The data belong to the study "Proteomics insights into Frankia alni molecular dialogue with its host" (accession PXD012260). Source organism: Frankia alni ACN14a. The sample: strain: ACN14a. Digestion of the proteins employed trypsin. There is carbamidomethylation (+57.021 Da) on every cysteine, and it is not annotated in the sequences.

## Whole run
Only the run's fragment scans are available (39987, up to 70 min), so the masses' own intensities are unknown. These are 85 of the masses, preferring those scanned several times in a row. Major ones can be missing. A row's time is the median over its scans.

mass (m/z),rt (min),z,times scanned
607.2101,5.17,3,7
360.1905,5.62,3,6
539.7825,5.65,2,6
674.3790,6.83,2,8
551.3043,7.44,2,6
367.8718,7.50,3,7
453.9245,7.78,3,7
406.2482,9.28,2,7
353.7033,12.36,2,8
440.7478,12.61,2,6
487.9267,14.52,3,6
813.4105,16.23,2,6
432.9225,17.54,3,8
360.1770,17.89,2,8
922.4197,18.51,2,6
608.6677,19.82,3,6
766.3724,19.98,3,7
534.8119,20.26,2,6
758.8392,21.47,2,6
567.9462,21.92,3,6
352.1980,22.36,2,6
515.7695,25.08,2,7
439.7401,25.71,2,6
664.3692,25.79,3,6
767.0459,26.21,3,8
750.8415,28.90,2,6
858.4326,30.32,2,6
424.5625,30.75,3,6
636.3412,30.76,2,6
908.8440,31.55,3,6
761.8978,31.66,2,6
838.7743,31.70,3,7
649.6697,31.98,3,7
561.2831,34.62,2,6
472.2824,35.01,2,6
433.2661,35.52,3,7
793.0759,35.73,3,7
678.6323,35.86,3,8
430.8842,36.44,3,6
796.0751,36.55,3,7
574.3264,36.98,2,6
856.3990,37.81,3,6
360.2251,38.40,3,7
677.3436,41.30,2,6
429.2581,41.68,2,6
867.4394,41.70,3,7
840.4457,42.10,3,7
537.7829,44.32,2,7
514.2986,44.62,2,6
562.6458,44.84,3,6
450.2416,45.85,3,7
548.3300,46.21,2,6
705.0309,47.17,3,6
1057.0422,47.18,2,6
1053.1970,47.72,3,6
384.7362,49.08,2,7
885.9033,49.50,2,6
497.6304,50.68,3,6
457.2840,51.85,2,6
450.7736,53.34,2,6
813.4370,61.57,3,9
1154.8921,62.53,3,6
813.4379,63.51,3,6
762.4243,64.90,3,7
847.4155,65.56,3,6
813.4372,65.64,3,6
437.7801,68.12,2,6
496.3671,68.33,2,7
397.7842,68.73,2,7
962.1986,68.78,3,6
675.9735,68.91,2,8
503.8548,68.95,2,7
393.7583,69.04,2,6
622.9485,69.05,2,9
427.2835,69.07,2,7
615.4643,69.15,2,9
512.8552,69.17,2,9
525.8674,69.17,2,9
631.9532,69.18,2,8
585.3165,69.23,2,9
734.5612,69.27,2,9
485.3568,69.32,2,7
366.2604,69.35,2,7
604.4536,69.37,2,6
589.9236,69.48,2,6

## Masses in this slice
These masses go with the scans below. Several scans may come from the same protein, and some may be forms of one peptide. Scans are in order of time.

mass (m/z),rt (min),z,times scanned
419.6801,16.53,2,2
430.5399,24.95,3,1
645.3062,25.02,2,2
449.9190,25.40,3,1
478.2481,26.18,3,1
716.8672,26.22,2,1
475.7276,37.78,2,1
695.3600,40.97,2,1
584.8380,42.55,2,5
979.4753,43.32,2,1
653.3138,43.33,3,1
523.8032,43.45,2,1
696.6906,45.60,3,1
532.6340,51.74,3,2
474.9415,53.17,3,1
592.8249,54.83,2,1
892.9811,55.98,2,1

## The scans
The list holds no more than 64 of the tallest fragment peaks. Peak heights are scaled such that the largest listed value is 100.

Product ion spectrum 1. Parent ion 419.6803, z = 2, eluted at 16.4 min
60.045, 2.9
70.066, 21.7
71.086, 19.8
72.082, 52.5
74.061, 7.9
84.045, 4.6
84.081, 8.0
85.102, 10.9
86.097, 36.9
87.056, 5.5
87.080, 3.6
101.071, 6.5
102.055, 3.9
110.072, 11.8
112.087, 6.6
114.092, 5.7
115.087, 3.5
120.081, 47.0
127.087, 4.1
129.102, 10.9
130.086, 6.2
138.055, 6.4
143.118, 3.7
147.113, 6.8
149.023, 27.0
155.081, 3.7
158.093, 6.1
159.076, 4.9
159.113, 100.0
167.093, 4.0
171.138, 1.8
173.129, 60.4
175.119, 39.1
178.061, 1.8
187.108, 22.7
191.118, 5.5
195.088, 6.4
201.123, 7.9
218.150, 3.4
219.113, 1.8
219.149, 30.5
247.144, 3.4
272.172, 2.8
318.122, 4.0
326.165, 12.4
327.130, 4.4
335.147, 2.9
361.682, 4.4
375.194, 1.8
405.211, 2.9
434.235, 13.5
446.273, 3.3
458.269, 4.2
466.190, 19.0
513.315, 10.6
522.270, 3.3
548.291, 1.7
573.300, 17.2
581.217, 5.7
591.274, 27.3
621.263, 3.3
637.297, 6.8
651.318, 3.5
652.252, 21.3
ID: SVADMCR
How sure: firm, 99%
Protein: UDP-glucose 4-epimerase (galE, Q0RDT8)
Peak identities: a1 60.045 | Imm-V 72.082 | Imm-R-NH3 112.087 | y1-NH3 158.093 | a2 159.113 | y1 175.119 | b2 187.108 | y2-NH3 318.122 | y2 335.147 | y3 466.190 | y4 581.217 | y5 652.252

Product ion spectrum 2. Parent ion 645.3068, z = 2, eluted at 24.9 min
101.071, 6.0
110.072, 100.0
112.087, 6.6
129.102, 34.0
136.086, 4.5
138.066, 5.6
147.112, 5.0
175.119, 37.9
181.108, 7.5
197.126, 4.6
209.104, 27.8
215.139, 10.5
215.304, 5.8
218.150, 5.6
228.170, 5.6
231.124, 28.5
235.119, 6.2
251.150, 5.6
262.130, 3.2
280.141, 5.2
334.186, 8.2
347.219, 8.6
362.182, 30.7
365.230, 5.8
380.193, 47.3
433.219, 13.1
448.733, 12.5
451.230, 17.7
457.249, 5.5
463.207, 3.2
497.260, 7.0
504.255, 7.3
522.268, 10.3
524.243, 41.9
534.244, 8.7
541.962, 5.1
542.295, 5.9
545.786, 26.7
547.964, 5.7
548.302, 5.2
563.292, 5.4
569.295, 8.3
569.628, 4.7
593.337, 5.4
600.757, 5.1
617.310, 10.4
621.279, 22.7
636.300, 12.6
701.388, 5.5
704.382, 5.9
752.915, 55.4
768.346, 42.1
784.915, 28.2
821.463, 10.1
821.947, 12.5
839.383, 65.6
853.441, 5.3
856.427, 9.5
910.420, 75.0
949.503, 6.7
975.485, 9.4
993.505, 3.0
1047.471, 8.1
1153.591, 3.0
ID: ELHAAFSAACGR
How sure: firm, 99%
Protein: UDP-glucose 4-epimerase (galE, Q0RDT8)
Peak identities: Imm-H 110.072 | Imm-R-NH3 112.087 | y1 175.119 | int HA-CO 181.108 | int HA 209.104 | a2 215.139 | int LH 251.150 | int HAA 280.141 | b3-H2O 362.182 | b3 380.193 | b4-H2O 433.219 | b4 451.230 | y4 463.207 | b5-H2O 504.255 | b5 522.268 | y10 2+ 524.243 | y5 534.244 | y6 621.279 | prec-H2O 2+ 636.300 | y7 768.346 | y8 839.383 | y9 910.420 | y10 1047.471

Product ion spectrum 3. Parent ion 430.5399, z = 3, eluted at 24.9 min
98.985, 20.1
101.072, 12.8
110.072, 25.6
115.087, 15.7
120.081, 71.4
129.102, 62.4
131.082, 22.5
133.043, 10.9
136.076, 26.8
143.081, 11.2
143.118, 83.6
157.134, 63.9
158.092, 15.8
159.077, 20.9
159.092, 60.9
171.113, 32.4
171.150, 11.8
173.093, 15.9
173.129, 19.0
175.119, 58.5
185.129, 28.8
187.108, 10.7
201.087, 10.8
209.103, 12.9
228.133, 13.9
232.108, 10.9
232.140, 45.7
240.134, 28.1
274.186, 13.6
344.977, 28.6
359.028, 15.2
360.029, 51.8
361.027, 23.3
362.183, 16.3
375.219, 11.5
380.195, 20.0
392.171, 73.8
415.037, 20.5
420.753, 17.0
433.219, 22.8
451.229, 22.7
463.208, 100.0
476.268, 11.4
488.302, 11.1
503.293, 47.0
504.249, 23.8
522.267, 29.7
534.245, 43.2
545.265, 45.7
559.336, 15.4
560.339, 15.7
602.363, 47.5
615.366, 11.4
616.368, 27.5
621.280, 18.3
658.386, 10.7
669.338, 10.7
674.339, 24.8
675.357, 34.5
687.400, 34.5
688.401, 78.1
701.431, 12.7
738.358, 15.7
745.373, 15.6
The same neutral mass as scan 2, in a different charge state and at about the same time. Recurring here: that scan's b3, b4, b5, y1, y4, y5 and y6.
ID: ELHAAFSAACGR
How sure: firm, 99%
Protein: UDP-glucose 4-epimerase (galE, Q0RDT8)
Peak identities: Imm-H 110.072 | Imm-F 120.081 | Imm-C(cam) 133.043 | y1-NH3 158.092 | y1 175.119 | y4 2+ 232.108 | y2 232.140 | b3-H2O 362.183 | b3 380.195 | y3 392.171 | b4-H2O 433.219 | b4 451.229 | y4 463.208 | b5 522.267 | y5 534.245 | y6 621.280 | b6 669.338 | b7-H2O 738.358

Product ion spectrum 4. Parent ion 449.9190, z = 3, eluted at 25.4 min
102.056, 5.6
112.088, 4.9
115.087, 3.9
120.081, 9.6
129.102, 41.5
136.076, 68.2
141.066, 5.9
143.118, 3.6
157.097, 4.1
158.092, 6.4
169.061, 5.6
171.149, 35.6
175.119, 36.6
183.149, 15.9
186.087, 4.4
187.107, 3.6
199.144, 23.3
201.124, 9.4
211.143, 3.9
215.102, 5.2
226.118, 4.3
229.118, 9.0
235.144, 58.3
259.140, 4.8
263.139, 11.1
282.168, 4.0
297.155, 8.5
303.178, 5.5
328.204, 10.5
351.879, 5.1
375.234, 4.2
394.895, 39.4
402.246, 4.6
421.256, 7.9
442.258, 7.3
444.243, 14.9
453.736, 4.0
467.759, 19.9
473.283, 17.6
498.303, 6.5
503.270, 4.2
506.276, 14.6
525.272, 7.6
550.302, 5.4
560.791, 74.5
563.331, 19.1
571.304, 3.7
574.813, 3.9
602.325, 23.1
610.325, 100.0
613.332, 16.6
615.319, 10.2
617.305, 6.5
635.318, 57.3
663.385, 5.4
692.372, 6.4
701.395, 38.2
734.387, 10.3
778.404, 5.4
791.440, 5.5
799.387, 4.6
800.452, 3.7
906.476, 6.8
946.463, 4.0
ID: KVADRDLEFVR
How sure: firm, 99%
Protein: UDP-glucose 4-epimerase (galE, Q0RDT8)
Peak identities: Imm-E 102.056 | Imm-R-NH3 112.088 | Imm-F 120.081 | y1-NH3 158.092 | y1 175.119 | b2-NH3 211.143 | y3 421.256 | prec-NH3 3+ 444.243 | y7 2+ 467.759 | y8 2+ 525.272 | y4 550.302 | y9 2+ 560.791 | y10 2+ 610.325 | y5 663.385 | y6 778.404

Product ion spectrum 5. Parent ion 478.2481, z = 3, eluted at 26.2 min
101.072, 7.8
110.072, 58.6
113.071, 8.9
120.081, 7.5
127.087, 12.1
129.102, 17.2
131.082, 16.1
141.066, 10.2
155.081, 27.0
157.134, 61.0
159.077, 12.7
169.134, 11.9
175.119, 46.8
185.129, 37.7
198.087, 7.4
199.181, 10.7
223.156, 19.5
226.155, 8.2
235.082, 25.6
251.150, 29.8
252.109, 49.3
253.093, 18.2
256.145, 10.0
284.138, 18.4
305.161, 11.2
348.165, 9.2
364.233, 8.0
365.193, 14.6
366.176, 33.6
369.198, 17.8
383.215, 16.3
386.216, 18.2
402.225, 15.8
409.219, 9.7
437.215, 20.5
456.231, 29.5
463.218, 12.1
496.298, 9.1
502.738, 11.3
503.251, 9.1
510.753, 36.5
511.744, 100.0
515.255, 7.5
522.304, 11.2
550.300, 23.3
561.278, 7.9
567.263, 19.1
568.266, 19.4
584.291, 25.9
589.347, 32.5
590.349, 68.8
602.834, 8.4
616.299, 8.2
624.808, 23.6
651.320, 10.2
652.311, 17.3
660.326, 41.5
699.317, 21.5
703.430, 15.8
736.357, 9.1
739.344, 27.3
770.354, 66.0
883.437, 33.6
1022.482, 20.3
ID: LALDHLADQSGHR
How sure: firm, 99%
Protein: UDP-glucose 4-epimerase (galE, Q0RDT8)
Peak identities: Imm-Q 101.072 | Imm-H 110.072 | a2 157.134 | y1 175.119 | b2 185.129 | int HL-CO 223.156 | int HL 251.150 | int DH 253.093 | y5-NH3 2+ 284.138 | int LDH 366.176 | y3 369.198 | int ALDH 437.215 | y4 456.231 | y9 2+ 510.753 | a5 522.304 | b5 550.300 | b11 2+ 561.278 | y5-NH3 567.263 | y10 2+ 568.266 | y5 584.291 | y11-NH3 2+ 616.299 | y11 2+ 624.808 | y12-H2O 2+ 651.320 | y12 2+ 660.326 | y6 699.317 | y7 770.354 | y8 883.437
Another precursor seems to contribute: GTGPVPWSHEPNR [z=3] - b2 159.077 | y3 386.216 | y4 515.255 | y6 739.344 | y8 1022.482

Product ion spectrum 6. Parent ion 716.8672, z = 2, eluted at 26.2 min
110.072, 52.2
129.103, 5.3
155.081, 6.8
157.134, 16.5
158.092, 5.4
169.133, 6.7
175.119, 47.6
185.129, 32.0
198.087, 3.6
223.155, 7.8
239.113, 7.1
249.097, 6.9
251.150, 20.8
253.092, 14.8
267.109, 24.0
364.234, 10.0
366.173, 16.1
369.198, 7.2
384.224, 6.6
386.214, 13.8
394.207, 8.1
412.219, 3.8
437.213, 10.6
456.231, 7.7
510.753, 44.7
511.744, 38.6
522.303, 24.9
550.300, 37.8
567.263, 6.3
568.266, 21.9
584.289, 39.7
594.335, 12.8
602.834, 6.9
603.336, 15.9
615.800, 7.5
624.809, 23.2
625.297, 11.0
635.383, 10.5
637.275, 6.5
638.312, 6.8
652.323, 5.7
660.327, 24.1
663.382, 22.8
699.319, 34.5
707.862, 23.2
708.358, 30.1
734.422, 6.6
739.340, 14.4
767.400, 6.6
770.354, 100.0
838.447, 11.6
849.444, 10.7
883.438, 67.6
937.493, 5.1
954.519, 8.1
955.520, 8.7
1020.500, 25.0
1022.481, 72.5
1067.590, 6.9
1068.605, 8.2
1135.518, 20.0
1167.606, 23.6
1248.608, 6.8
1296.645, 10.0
Same neutral mass as scan 5, in a different charge state and at about the same time. Shared peaks include that scan's y5, y6, y7, y8, y9 2+, y10 2+, y11 2+ and y12 2+.
ID: LALDHLADQSGHR
How sure: firm, 99%
Protein: UDP-glucose 4-epimerase (galE, Q0RDT8)
Peak identities: Imm-H 110.072 | a2 157.134 | y1-NH3 158.092 | y1 175.119 | b2 185.129 | int HL-CO 223.155 | int HL 251.150 | int DH 253.092 | y3 369.198 | int ALDH 437.213 | y4 456.231 | y9 2+ 510.753 | a5 522.303 | b5 550.300 | y5-NH3 567.263 | y10 2+ 568.266 | y5 584.289 | y11-H2O 2+ 615.800 | y11 2+ 624.809 | y12 2+ 660.327 | b6 663.382 | y6 699.319 | prec-H2O 2+ 707.862 | prec-NH3 2+ 708.358 | b7 734.422 | y7 770.354 | b8 849.444 | y8 883.438 | y9 1020.500 | y10 1135.518 | y11 1248.608

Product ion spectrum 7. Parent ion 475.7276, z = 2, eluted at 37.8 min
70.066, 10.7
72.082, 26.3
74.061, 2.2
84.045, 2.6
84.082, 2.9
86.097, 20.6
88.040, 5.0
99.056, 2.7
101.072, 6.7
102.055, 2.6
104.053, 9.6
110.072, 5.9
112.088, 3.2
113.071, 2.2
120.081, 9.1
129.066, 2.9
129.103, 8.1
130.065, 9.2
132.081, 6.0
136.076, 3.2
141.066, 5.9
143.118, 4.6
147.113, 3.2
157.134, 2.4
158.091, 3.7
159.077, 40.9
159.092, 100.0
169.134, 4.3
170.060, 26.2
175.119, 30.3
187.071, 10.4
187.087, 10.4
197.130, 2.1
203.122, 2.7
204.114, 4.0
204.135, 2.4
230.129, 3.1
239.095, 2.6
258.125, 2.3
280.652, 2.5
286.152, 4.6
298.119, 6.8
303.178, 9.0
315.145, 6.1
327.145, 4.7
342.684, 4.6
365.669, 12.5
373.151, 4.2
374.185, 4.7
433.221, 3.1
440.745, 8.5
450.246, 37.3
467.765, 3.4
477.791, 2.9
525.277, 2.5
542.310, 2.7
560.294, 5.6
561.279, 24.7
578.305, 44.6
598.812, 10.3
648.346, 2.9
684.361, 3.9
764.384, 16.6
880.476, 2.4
ID: DAWQFQR
How sure: firm, 99%
Protein: UDP-glucose 4-epimerase (galE, Q0RDT8)
Peak identities: Imm-Q-NH3 84.045 | a1 88.040 | Imm-Q 101.072 | Imm-R-NH3 112.088 | Imm-F 120.081 | y1-NH3 158.091 | a2 159.077 | Imm-W 159.092 | y1 175.119 | b2 187.071 | int AW-CO 230.129 | int AW 258.125 | y2-NH3 286.152 | y2 303.178 | int WQ 315.145 | b3 373.151 | y5-NH3 2+ 374.185 | y3-NH3 433.221 | y3 450.246 | y4-H2O 560.294 | y4-NH3 561.279 | y4 578.305 | y5 764.384

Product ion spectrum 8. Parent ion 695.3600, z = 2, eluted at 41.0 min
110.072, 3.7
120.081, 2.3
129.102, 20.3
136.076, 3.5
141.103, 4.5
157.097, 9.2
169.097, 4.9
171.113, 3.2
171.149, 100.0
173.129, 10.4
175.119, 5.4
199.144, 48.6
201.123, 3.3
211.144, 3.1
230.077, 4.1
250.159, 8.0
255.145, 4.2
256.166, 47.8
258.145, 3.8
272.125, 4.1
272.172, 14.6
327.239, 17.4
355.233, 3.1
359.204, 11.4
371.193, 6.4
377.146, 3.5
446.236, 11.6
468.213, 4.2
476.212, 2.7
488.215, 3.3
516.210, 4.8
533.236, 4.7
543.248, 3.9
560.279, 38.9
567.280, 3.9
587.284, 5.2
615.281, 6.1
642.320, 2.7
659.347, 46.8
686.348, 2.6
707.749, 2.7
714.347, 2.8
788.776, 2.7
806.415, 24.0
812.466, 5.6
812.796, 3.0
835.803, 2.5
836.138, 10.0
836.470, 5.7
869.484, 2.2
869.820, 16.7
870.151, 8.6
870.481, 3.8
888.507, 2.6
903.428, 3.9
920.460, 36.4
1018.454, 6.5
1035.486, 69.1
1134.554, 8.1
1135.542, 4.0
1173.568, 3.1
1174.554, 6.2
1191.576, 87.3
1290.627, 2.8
ID: VVGVDNFVNSSPR
How sure: firm, 99%
Protein: UDP-glucose 4-epimerase (galE, Q0RDT8)
Peak identities: Imm-F 120.081 | int VG-CO 129.102 | int VG 157.097 | a2 171.149 | y1 175.119 | b2 199.144 | int DN 230.077 | y2-NH3 255.145 | b3 256.166 | int GVD 272.125 | y2 272.172 | a4 327.239 | b4 355.233 | y3 359.204 | int VGVD 371.193 | int DNF 377.146 | y4 446.236 | int VDNF 476.212 | y5-NH3 543.248 | y5 560.279 | b6-NH3 567.280 | y11-H2O 2+ 587.284 | y6-NH3 642.320 | y6 659.347 | prec-H2O 2+ 686.348 | b7-NH3 714.347 | y7 806.415 | y8-NH3 903.428 | y8 920.460 | y9-NH3 1018.454 | y9 1035.486 | y10 1134.554 | y11-H2O 1173.568 | y11-NH3 1174.554 | y11 1191.576

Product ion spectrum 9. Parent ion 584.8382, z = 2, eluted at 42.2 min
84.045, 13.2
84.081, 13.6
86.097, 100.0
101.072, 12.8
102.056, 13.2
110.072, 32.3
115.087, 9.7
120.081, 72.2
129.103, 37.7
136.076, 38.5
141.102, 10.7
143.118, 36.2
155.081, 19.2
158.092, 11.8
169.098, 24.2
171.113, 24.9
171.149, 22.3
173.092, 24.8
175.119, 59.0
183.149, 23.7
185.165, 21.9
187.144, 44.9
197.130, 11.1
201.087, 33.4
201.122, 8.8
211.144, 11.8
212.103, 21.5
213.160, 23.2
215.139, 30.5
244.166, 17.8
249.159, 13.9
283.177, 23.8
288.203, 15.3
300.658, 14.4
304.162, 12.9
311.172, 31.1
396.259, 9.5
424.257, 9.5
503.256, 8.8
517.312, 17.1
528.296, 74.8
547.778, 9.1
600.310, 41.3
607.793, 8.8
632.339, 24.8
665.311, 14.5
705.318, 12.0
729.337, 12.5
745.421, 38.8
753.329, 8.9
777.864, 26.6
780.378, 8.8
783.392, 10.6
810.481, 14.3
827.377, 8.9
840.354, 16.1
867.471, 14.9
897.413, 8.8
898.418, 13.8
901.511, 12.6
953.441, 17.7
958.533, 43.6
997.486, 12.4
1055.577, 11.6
ID: IPGGVLDTVAAR
How sure: firm, 99%
Protein: DUF881 domain-containing protein (FRAAL2268, Q0RNH1)
Peak identities: Imm-L/I 86.097 | y1-NH3 158.092 | y1 175.119 | a2 183.149 | b2 211.144 | int PGG 212.103 | int PGGV 311.172 | a5 396.259 | b5 424.257 | y5 517.312 | y11 2+ 528.296 | y6 632.339 | y7 745.421 | y9 901.511 | y10 958.533 | y11 1055.577

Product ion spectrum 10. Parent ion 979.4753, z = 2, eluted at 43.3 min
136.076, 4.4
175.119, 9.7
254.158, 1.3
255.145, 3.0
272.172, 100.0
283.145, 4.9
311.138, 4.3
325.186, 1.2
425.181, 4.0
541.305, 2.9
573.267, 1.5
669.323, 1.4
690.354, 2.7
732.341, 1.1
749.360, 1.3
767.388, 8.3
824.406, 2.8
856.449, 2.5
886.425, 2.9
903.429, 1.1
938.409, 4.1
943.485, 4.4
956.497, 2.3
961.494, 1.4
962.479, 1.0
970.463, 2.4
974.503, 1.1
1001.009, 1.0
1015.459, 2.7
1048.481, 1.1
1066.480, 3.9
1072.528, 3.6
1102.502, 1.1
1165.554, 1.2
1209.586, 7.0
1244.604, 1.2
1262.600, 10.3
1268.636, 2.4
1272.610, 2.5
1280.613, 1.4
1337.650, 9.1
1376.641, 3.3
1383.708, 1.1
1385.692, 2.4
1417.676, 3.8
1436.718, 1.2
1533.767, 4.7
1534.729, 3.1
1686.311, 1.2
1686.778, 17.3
ID: YFNPVGAHESGLLGEDPR
How sure: firm, 99%
Protein: UDP-glucose 4-epimerase (galE, Q0RDT8)
Peak identities: Imm-Y 136.076 | y1 175.119 | y2-NH3 255.145 | y2 272.172 | a2 283.145 | b2 311.138 | int PVGA 325.186 | b3 425.181 | y5 573.267 | y13 2+ 669.323 | b7-NH3 732.341 | b7 749.360 | y15 2+ 767.388 | y16 2+ 824.406 | y8 856.449 | b8 886.425 | y9 943.485 | prec-H2O 2+ 970.463 | b9 1015.459 | y10 1072.528 | b10 1102.502 | y11 1209.586 | a12 1244.604 | y12-H2O 1262.600 | b12 1272.610 | y12 1280.613 | y13 1337.650 | b13 1385.692 | y14 1436.718 | y15 1533.767 | b16 1686.778

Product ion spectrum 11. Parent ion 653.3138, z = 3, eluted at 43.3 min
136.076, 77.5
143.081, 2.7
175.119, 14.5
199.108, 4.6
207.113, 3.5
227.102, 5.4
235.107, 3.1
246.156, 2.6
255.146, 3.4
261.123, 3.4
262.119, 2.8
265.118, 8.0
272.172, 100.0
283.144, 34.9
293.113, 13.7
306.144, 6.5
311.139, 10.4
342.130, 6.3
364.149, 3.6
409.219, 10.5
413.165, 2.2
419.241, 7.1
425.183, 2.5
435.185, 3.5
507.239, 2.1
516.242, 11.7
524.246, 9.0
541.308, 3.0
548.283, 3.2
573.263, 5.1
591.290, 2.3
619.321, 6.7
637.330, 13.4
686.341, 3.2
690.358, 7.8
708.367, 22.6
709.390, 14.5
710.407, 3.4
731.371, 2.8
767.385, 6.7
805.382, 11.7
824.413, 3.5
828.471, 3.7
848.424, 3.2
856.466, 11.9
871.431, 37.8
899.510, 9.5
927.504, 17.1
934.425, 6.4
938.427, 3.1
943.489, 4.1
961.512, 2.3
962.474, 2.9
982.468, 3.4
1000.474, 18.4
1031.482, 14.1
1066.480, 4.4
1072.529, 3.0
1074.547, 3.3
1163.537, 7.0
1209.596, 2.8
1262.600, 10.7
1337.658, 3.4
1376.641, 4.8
The same neutral mass as scan 10, in a different charge state and at about the same time. Shared peaks include that scan's y5, y8, y9, y10, y11, y13, y15 2+ and y16 2+.
ID: YFNPVGAHESGLLGEDPR
How sure: good, 90%
Protein: UDP-glucose 4-epimerase (galE, Q0RDT8)
Peak identities: Imm-Y 136.076 | y1 175.119 | y2-NH3 255.146 | int FN 262.119 | y2 272.172 | a2 283.144 | b2 311.139 | int EDP 342.130 | b3 425.183 | y4 516.242 | y5 573.263 | int PVGAHE 591.290 | y6 686.341 | y15 2+ 767.385 | y16 2+ 824.413 | y8 856.466 | y9 943.489 | y10 1072.529 | y11 1209.596 | y12-H2O 1262.600 | y13 1337.658
Another precursor seems to contribute: AVVRDPAFAPEDAAEPFR [z=3] - y3 419.241 | b5 541.308 | y4 548.283 | y5 619.321 | y6 690.358 | y7 805.382 | b9 927.504 | y8 934.425 | y9 1031.482

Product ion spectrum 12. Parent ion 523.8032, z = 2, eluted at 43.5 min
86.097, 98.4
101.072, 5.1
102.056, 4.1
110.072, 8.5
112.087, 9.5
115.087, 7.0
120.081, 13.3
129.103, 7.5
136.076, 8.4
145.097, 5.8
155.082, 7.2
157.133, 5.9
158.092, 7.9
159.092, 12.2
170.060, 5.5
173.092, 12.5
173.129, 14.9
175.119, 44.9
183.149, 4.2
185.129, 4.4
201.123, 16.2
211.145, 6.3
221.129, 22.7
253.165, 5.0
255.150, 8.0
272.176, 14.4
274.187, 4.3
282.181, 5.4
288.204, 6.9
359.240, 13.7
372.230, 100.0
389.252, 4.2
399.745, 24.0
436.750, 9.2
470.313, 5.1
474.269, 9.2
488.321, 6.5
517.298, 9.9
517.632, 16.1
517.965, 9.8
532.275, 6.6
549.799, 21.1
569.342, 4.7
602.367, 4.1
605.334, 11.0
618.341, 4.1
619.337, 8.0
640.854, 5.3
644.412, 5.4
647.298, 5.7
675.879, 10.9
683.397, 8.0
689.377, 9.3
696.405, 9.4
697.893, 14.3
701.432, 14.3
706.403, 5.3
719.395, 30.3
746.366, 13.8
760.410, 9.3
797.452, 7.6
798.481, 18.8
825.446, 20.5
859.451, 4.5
ID: TFPGGVVLTR
How sure: firm, 99%
Protein: Bacterial bifunctional deaminase-reductase C-terminal domain-containing protein (FRAAL3547, Q0RJX0)
Peak identities: Imm-L/I 86.097 | Imm-R-NH3 112.087 | Imm-F 120.081 | int PG 155.082 | y1-NH3 158.092 | y1 175.119 | a2 221.129 | y3-NH3 372.230 | y3 389.252 | y8 2+ 399.745 | y4-H2O 470.313 | y4 488.321 | y6 644.412 | y7 701.432 | y8 798.481

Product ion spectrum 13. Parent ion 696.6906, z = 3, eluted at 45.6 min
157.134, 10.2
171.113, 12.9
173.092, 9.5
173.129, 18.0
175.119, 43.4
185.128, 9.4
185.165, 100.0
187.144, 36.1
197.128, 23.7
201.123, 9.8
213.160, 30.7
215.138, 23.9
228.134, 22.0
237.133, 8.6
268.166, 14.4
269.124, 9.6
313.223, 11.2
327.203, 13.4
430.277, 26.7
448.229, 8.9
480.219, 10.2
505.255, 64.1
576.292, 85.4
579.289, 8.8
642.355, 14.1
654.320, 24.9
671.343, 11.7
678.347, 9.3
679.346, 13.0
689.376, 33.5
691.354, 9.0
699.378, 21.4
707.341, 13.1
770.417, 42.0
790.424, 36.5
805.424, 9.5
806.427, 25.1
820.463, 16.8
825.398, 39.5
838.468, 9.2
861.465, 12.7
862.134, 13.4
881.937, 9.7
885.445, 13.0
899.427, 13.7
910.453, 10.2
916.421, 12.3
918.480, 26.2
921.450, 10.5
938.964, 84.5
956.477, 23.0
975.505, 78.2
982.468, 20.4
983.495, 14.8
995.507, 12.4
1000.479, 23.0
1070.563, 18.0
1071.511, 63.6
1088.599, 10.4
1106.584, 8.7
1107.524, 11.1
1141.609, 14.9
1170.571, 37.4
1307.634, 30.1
ID: LKAEDGGPMTIGGATLAGAAMR
How sure: firm, 99%
Protein: Bacterial bifunctional deaminase-reductase C-terminal domain-containing protein (FRAAL3547, Q0RJX0)
Peak identities: y1 175.119 | int IGG 228.134 | b3 313.223 | y4 448.229 | y5 505.255 | y6 576.292 | b7 671.343 | y7 689.376 | y8 790.424 | y9 861.465 | b9 899.427 | y10 918.480 | y11 975.505 | b10-H2O 982.468 | b10 1000.479 | y12 1088.599 | b12 1170.571

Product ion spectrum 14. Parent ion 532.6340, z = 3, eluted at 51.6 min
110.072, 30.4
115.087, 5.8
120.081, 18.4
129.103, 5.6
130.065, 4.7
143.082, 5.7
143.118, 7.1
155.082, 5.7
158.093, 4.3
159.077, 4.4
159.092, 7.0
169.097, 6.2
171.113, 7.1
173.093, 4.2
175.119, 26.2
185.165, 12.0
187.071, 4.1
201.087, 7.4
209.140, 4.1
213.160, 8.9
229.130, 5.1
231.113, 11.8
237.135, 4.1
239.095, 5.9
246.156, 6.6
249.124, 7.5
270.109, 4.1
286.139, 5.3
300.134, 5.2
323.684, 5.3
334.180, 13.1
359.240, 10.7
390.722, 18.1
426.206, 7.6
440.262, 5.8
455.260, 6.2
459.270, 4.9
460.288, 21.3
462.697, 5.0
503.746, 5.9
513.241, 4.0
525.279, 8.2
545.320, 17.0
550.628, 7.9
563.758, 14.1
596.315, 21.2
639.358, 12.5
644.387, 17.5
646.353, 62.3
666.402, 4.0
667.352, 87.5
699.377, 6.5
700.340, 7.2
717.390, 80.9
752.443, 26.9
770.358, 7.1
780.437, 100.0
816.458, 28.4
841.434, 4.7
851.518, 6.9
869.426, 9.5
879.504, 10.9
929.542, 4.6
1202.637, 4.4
ID: RPGDVAALVADATLAR
How sure: firm, 99%
Protein: UDP-glucose 4-epimerase (galE, Q0RDT8)
Peak identities: int AA-CO 115.087 | int AA 143.082 | int VA-CO 143.118 | int PG 155.082 | y1-NH3 158.093 | int AD-CO 159.077 | int VA 171.113 | int AT 173.093 | y1 175.119 | int LV-CO 185.165 | int AD 187.071 | int LV 213.160 | y2-NH3 229.130 | b2-NH3 237.135 | y2 246.156 | int PGD 270.109 | int DVA 286.139 | y6 2+ 323.684 | b7 2+ 334.180 | y3 359.240 | b8 2+ 390.722 | b4 426.206 | y4 460.288 | b5 525.279 | b6 596.315 | a7 639.358 | y6 646.353 | b7 667.352 | y7-H2O 699.377 | y7 717.390 | a8 752.443 | b8 780.437 | y8 816.458 | b9 879.504 | y9 929.542

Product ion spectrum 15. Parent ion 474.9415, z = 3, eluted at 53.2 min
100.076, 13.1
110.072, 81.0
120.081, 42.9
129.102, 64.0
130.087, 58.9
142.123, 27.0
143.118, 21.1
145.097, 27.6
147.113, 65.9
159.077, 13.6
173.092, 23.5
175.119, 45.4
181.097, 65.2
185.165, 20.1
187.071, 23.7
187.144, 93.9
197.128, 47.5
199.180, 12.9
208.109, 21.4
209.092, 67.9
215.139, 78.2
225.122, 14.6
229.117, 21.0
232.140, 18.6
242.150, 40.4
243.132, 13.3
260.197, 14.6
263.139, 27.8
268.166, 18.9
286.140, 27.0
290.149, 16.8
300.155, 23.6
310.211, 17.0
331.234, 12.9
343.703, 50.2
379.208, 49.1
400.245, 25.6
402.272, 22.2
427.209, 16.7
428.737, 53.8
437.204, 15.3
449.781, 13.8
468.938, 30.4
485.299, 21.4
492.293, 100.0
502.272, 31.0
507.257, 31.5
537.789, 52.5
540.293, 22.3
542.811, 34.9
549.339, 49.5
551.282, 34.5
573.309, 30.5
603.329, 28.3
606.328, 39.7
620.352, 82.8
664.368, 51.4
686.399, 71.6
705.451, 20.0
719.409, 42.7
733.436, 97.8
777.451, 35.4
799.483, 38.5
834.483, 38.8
ID: QPIDAVIHFAALK
How sure: firm, 99%
Protein: UDP-glucose 4-epimerase (galE, Q0RDT8)
Peak identities: Imm-H 110.072 | Imm-F 120.081 | y1-H2O 129.102 | y1-NH3 130.087 | y1 147.113 | int DA-CO 159.077 | int DA 187.071 | b2-H2O 208.109 | b2-NH3 209.092 | int ID 229.117 | y2 260.197 | int DAV 286.140 | int FAA 290.149 | int IDA 300.155 | y3 331.234 | y6 2+ 343.703 | y7 2+ 400.245 | y4 402.272 | int HFAA 427.209 | b8-H2O 2+ 428.737 | b4-NH3 437.204 | y8 2+ 449.781 | prec-H2O 3+ 468.938 | y9 2+ 485.299 | b9-H2O 2+ 502.272 | b5-H2O 507.257 | b10-H2O 2+ 537.789 | y10 2+ 542.811 | y5 549.339 | b11-H2O 2+ 573.309 | b6-H2O 606.328 | y6 686.399 | b7-H2O 719.409 | y7 799.483
Another precursor seems to contribute: LTLQIFGR [z=2] - y1 175.119 | b2 215.139 | y2 232.140 | y3 379.208 | y4 492.293 | y5 620.352 | y6 733.436 | y7 834.483

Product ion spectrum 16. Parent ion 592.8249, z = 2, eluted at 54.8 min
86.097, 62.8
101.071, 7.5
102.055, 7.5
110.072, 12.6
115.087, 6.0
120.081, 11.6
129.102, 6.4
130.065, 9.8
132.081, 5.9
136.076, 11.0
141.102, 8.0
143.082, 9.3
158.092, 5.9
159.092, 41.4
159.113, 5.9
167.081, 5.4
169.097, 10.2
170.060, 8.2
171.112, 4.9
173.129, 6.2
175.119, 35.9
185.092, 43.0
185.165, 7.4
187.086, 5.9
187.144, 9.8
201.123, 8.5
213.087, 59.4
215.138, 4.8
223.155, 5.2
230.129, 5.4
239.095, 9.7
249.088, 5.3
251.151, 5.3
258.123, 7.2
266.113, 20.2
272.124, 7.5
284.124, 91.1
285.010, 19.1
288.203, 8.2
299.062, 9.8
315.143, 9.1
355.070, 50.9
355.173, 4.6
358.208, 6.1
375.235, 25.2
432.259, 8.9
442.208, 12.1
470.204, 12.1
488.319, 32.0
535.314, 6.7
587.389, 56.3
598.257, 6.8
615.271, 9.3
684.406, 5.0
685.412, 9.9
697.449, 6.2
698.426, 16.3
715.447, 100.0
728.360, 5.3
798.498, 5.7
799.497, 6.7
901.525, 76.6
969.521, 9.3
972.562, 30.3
ID: DPAWQVISLR
How sure: firm, 99%
Protein: UDP-glucose 4-epimerase (galE, Q0RDT8)
Peak identities: Imm-L/I 86.097 | Imm-Q 101.071 | int PA-CO 141.102 | y1-NH3 158.092 | Imm-W 159.092 | int PA 169.097 | int IS-CO 173.129 | y1 175.119 | a2 185.092 | int IS 201.123 | b2 213.087 | int AW-CO 230.129 | int AW 258.123 | b3-H2O 266.113 | b3 284.124 | y2 288.203 | int WQ 315.143 | y3-NH3 358.208 | y3 375.235 | a4 442.208 | b4 470.204 | y4 488.319 | y9 2+ 535.314 | y5 587.389 | b5 598.257 | y6-NH3 698.426 | y6 715.447 | y7 901.525 | y8 972.562

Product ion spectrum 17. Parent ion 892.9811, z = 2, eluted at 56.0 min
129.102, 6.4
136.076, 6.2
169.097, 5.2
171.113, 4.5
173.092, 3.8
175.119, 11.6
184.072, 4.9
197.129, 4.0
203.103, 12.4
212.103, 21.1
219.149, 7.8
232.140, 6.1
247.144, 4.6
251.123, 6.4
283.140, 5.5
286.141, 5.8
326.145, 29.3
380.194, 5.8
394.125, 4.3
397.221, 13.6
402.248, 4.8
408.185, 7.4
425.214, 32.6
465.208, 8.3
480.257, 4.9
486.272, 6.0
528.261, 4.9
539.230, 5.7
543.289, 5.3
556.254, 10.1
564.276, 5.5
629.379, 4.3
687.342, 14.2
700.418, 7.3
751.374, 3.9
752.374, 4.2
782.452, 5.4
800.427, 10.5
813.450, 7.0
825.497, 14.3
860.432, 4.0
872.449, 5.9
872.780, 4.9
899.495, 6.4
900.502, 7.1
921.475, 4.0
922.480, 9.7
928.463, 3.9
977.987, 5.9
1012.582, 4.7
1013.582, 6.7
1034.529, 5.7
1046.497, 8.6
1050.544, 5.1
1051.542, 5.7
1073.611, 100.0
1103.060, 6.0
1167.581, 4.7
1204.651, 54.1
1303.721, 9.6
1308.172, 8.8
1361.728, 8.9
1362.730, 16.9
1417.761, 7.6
ID: GVPNNVMPYLAQVAVGR
How sure: firm, 99%
Protein: UDP-glucose 4-epimerase (galE, Q0RDT8)
Peak identities: a2 129.102 | Imm-Y 136.076 | y1 175.119 | y2 232.140 | int PNN 326.145 | y4 402.248 | int VPNN 425.214 | b5-NH3 465.208 | int PNNVM 556.254 | b6-NH3 564.276 | y6 629.379 | y10 1073.611 | y11 1204.651 | y12 1303.721 | y13 1417.761

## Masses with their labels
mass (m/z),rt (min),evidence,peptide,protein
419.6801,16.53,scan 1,SVADMCR,galE
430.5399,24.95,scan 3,ELHAAFSAACGR,galE
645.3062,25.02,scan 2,ELHAAFSAACGR,galE
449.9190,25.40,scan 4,KVADRDLEFVR,galE
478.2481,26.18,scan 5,LALDHLADQSGHR,galE
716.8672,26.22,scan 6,LALDHLADQSGHR,galE
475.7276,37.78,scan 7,DAWQFQR,galE
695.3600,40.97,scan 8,VVGVDNFVNSSPR,galE
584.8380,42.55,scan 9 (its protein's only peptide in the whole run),IPGGVLDTVAAR,DUF881 domain-containing protein (Q0RNH1) (rests on one peptide)
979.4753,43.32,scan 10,YFNPVGAHESGLLGEDPR,galE
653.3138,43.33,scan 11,YFNPVGAHESGLLGEDPR,galE
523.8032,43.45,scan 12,TFPGGVVLTR,Bacterial bifunctional deaminase-reductase C-terminal domain-containing protein (Q0RJX0)
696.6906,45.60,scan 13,LKAEDGGPMTIGGATLAGAAMR,Bacterial bifunctional deaminase-reductase C-terminal domain-containing protein (Q0RJX0)
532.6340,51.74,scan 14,RPGDVAALVADATLAR,galE
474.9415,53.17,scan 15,QPIDAVIHFAALK,galE
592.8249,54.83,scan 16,DPAWQVISLR,galE
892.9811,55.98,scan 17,GVPNNVMPYLAQVAVGR,galE

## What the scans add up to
- Scans 1, 2, 3, 4, 5, 6, 7, 8, 10, 11, 14, 15, 16 and 17: 11 peptides of UDP-glucose 4-epimerase (galE, Q0RDT8). These scans cover residues 34-46, 53-63, 79-91, 173-217, 251-263, 277-288, 298-313 and 323-336 of its 354 residues.
- Scans 12 and 13: 2 peptides of Bacterial bifunctional deaminase-reductase C-terminal domain-containing protein (FRAAL3547, Q0RJX0). These scans cover residues 238-259 and 298-307 of its 312 residues.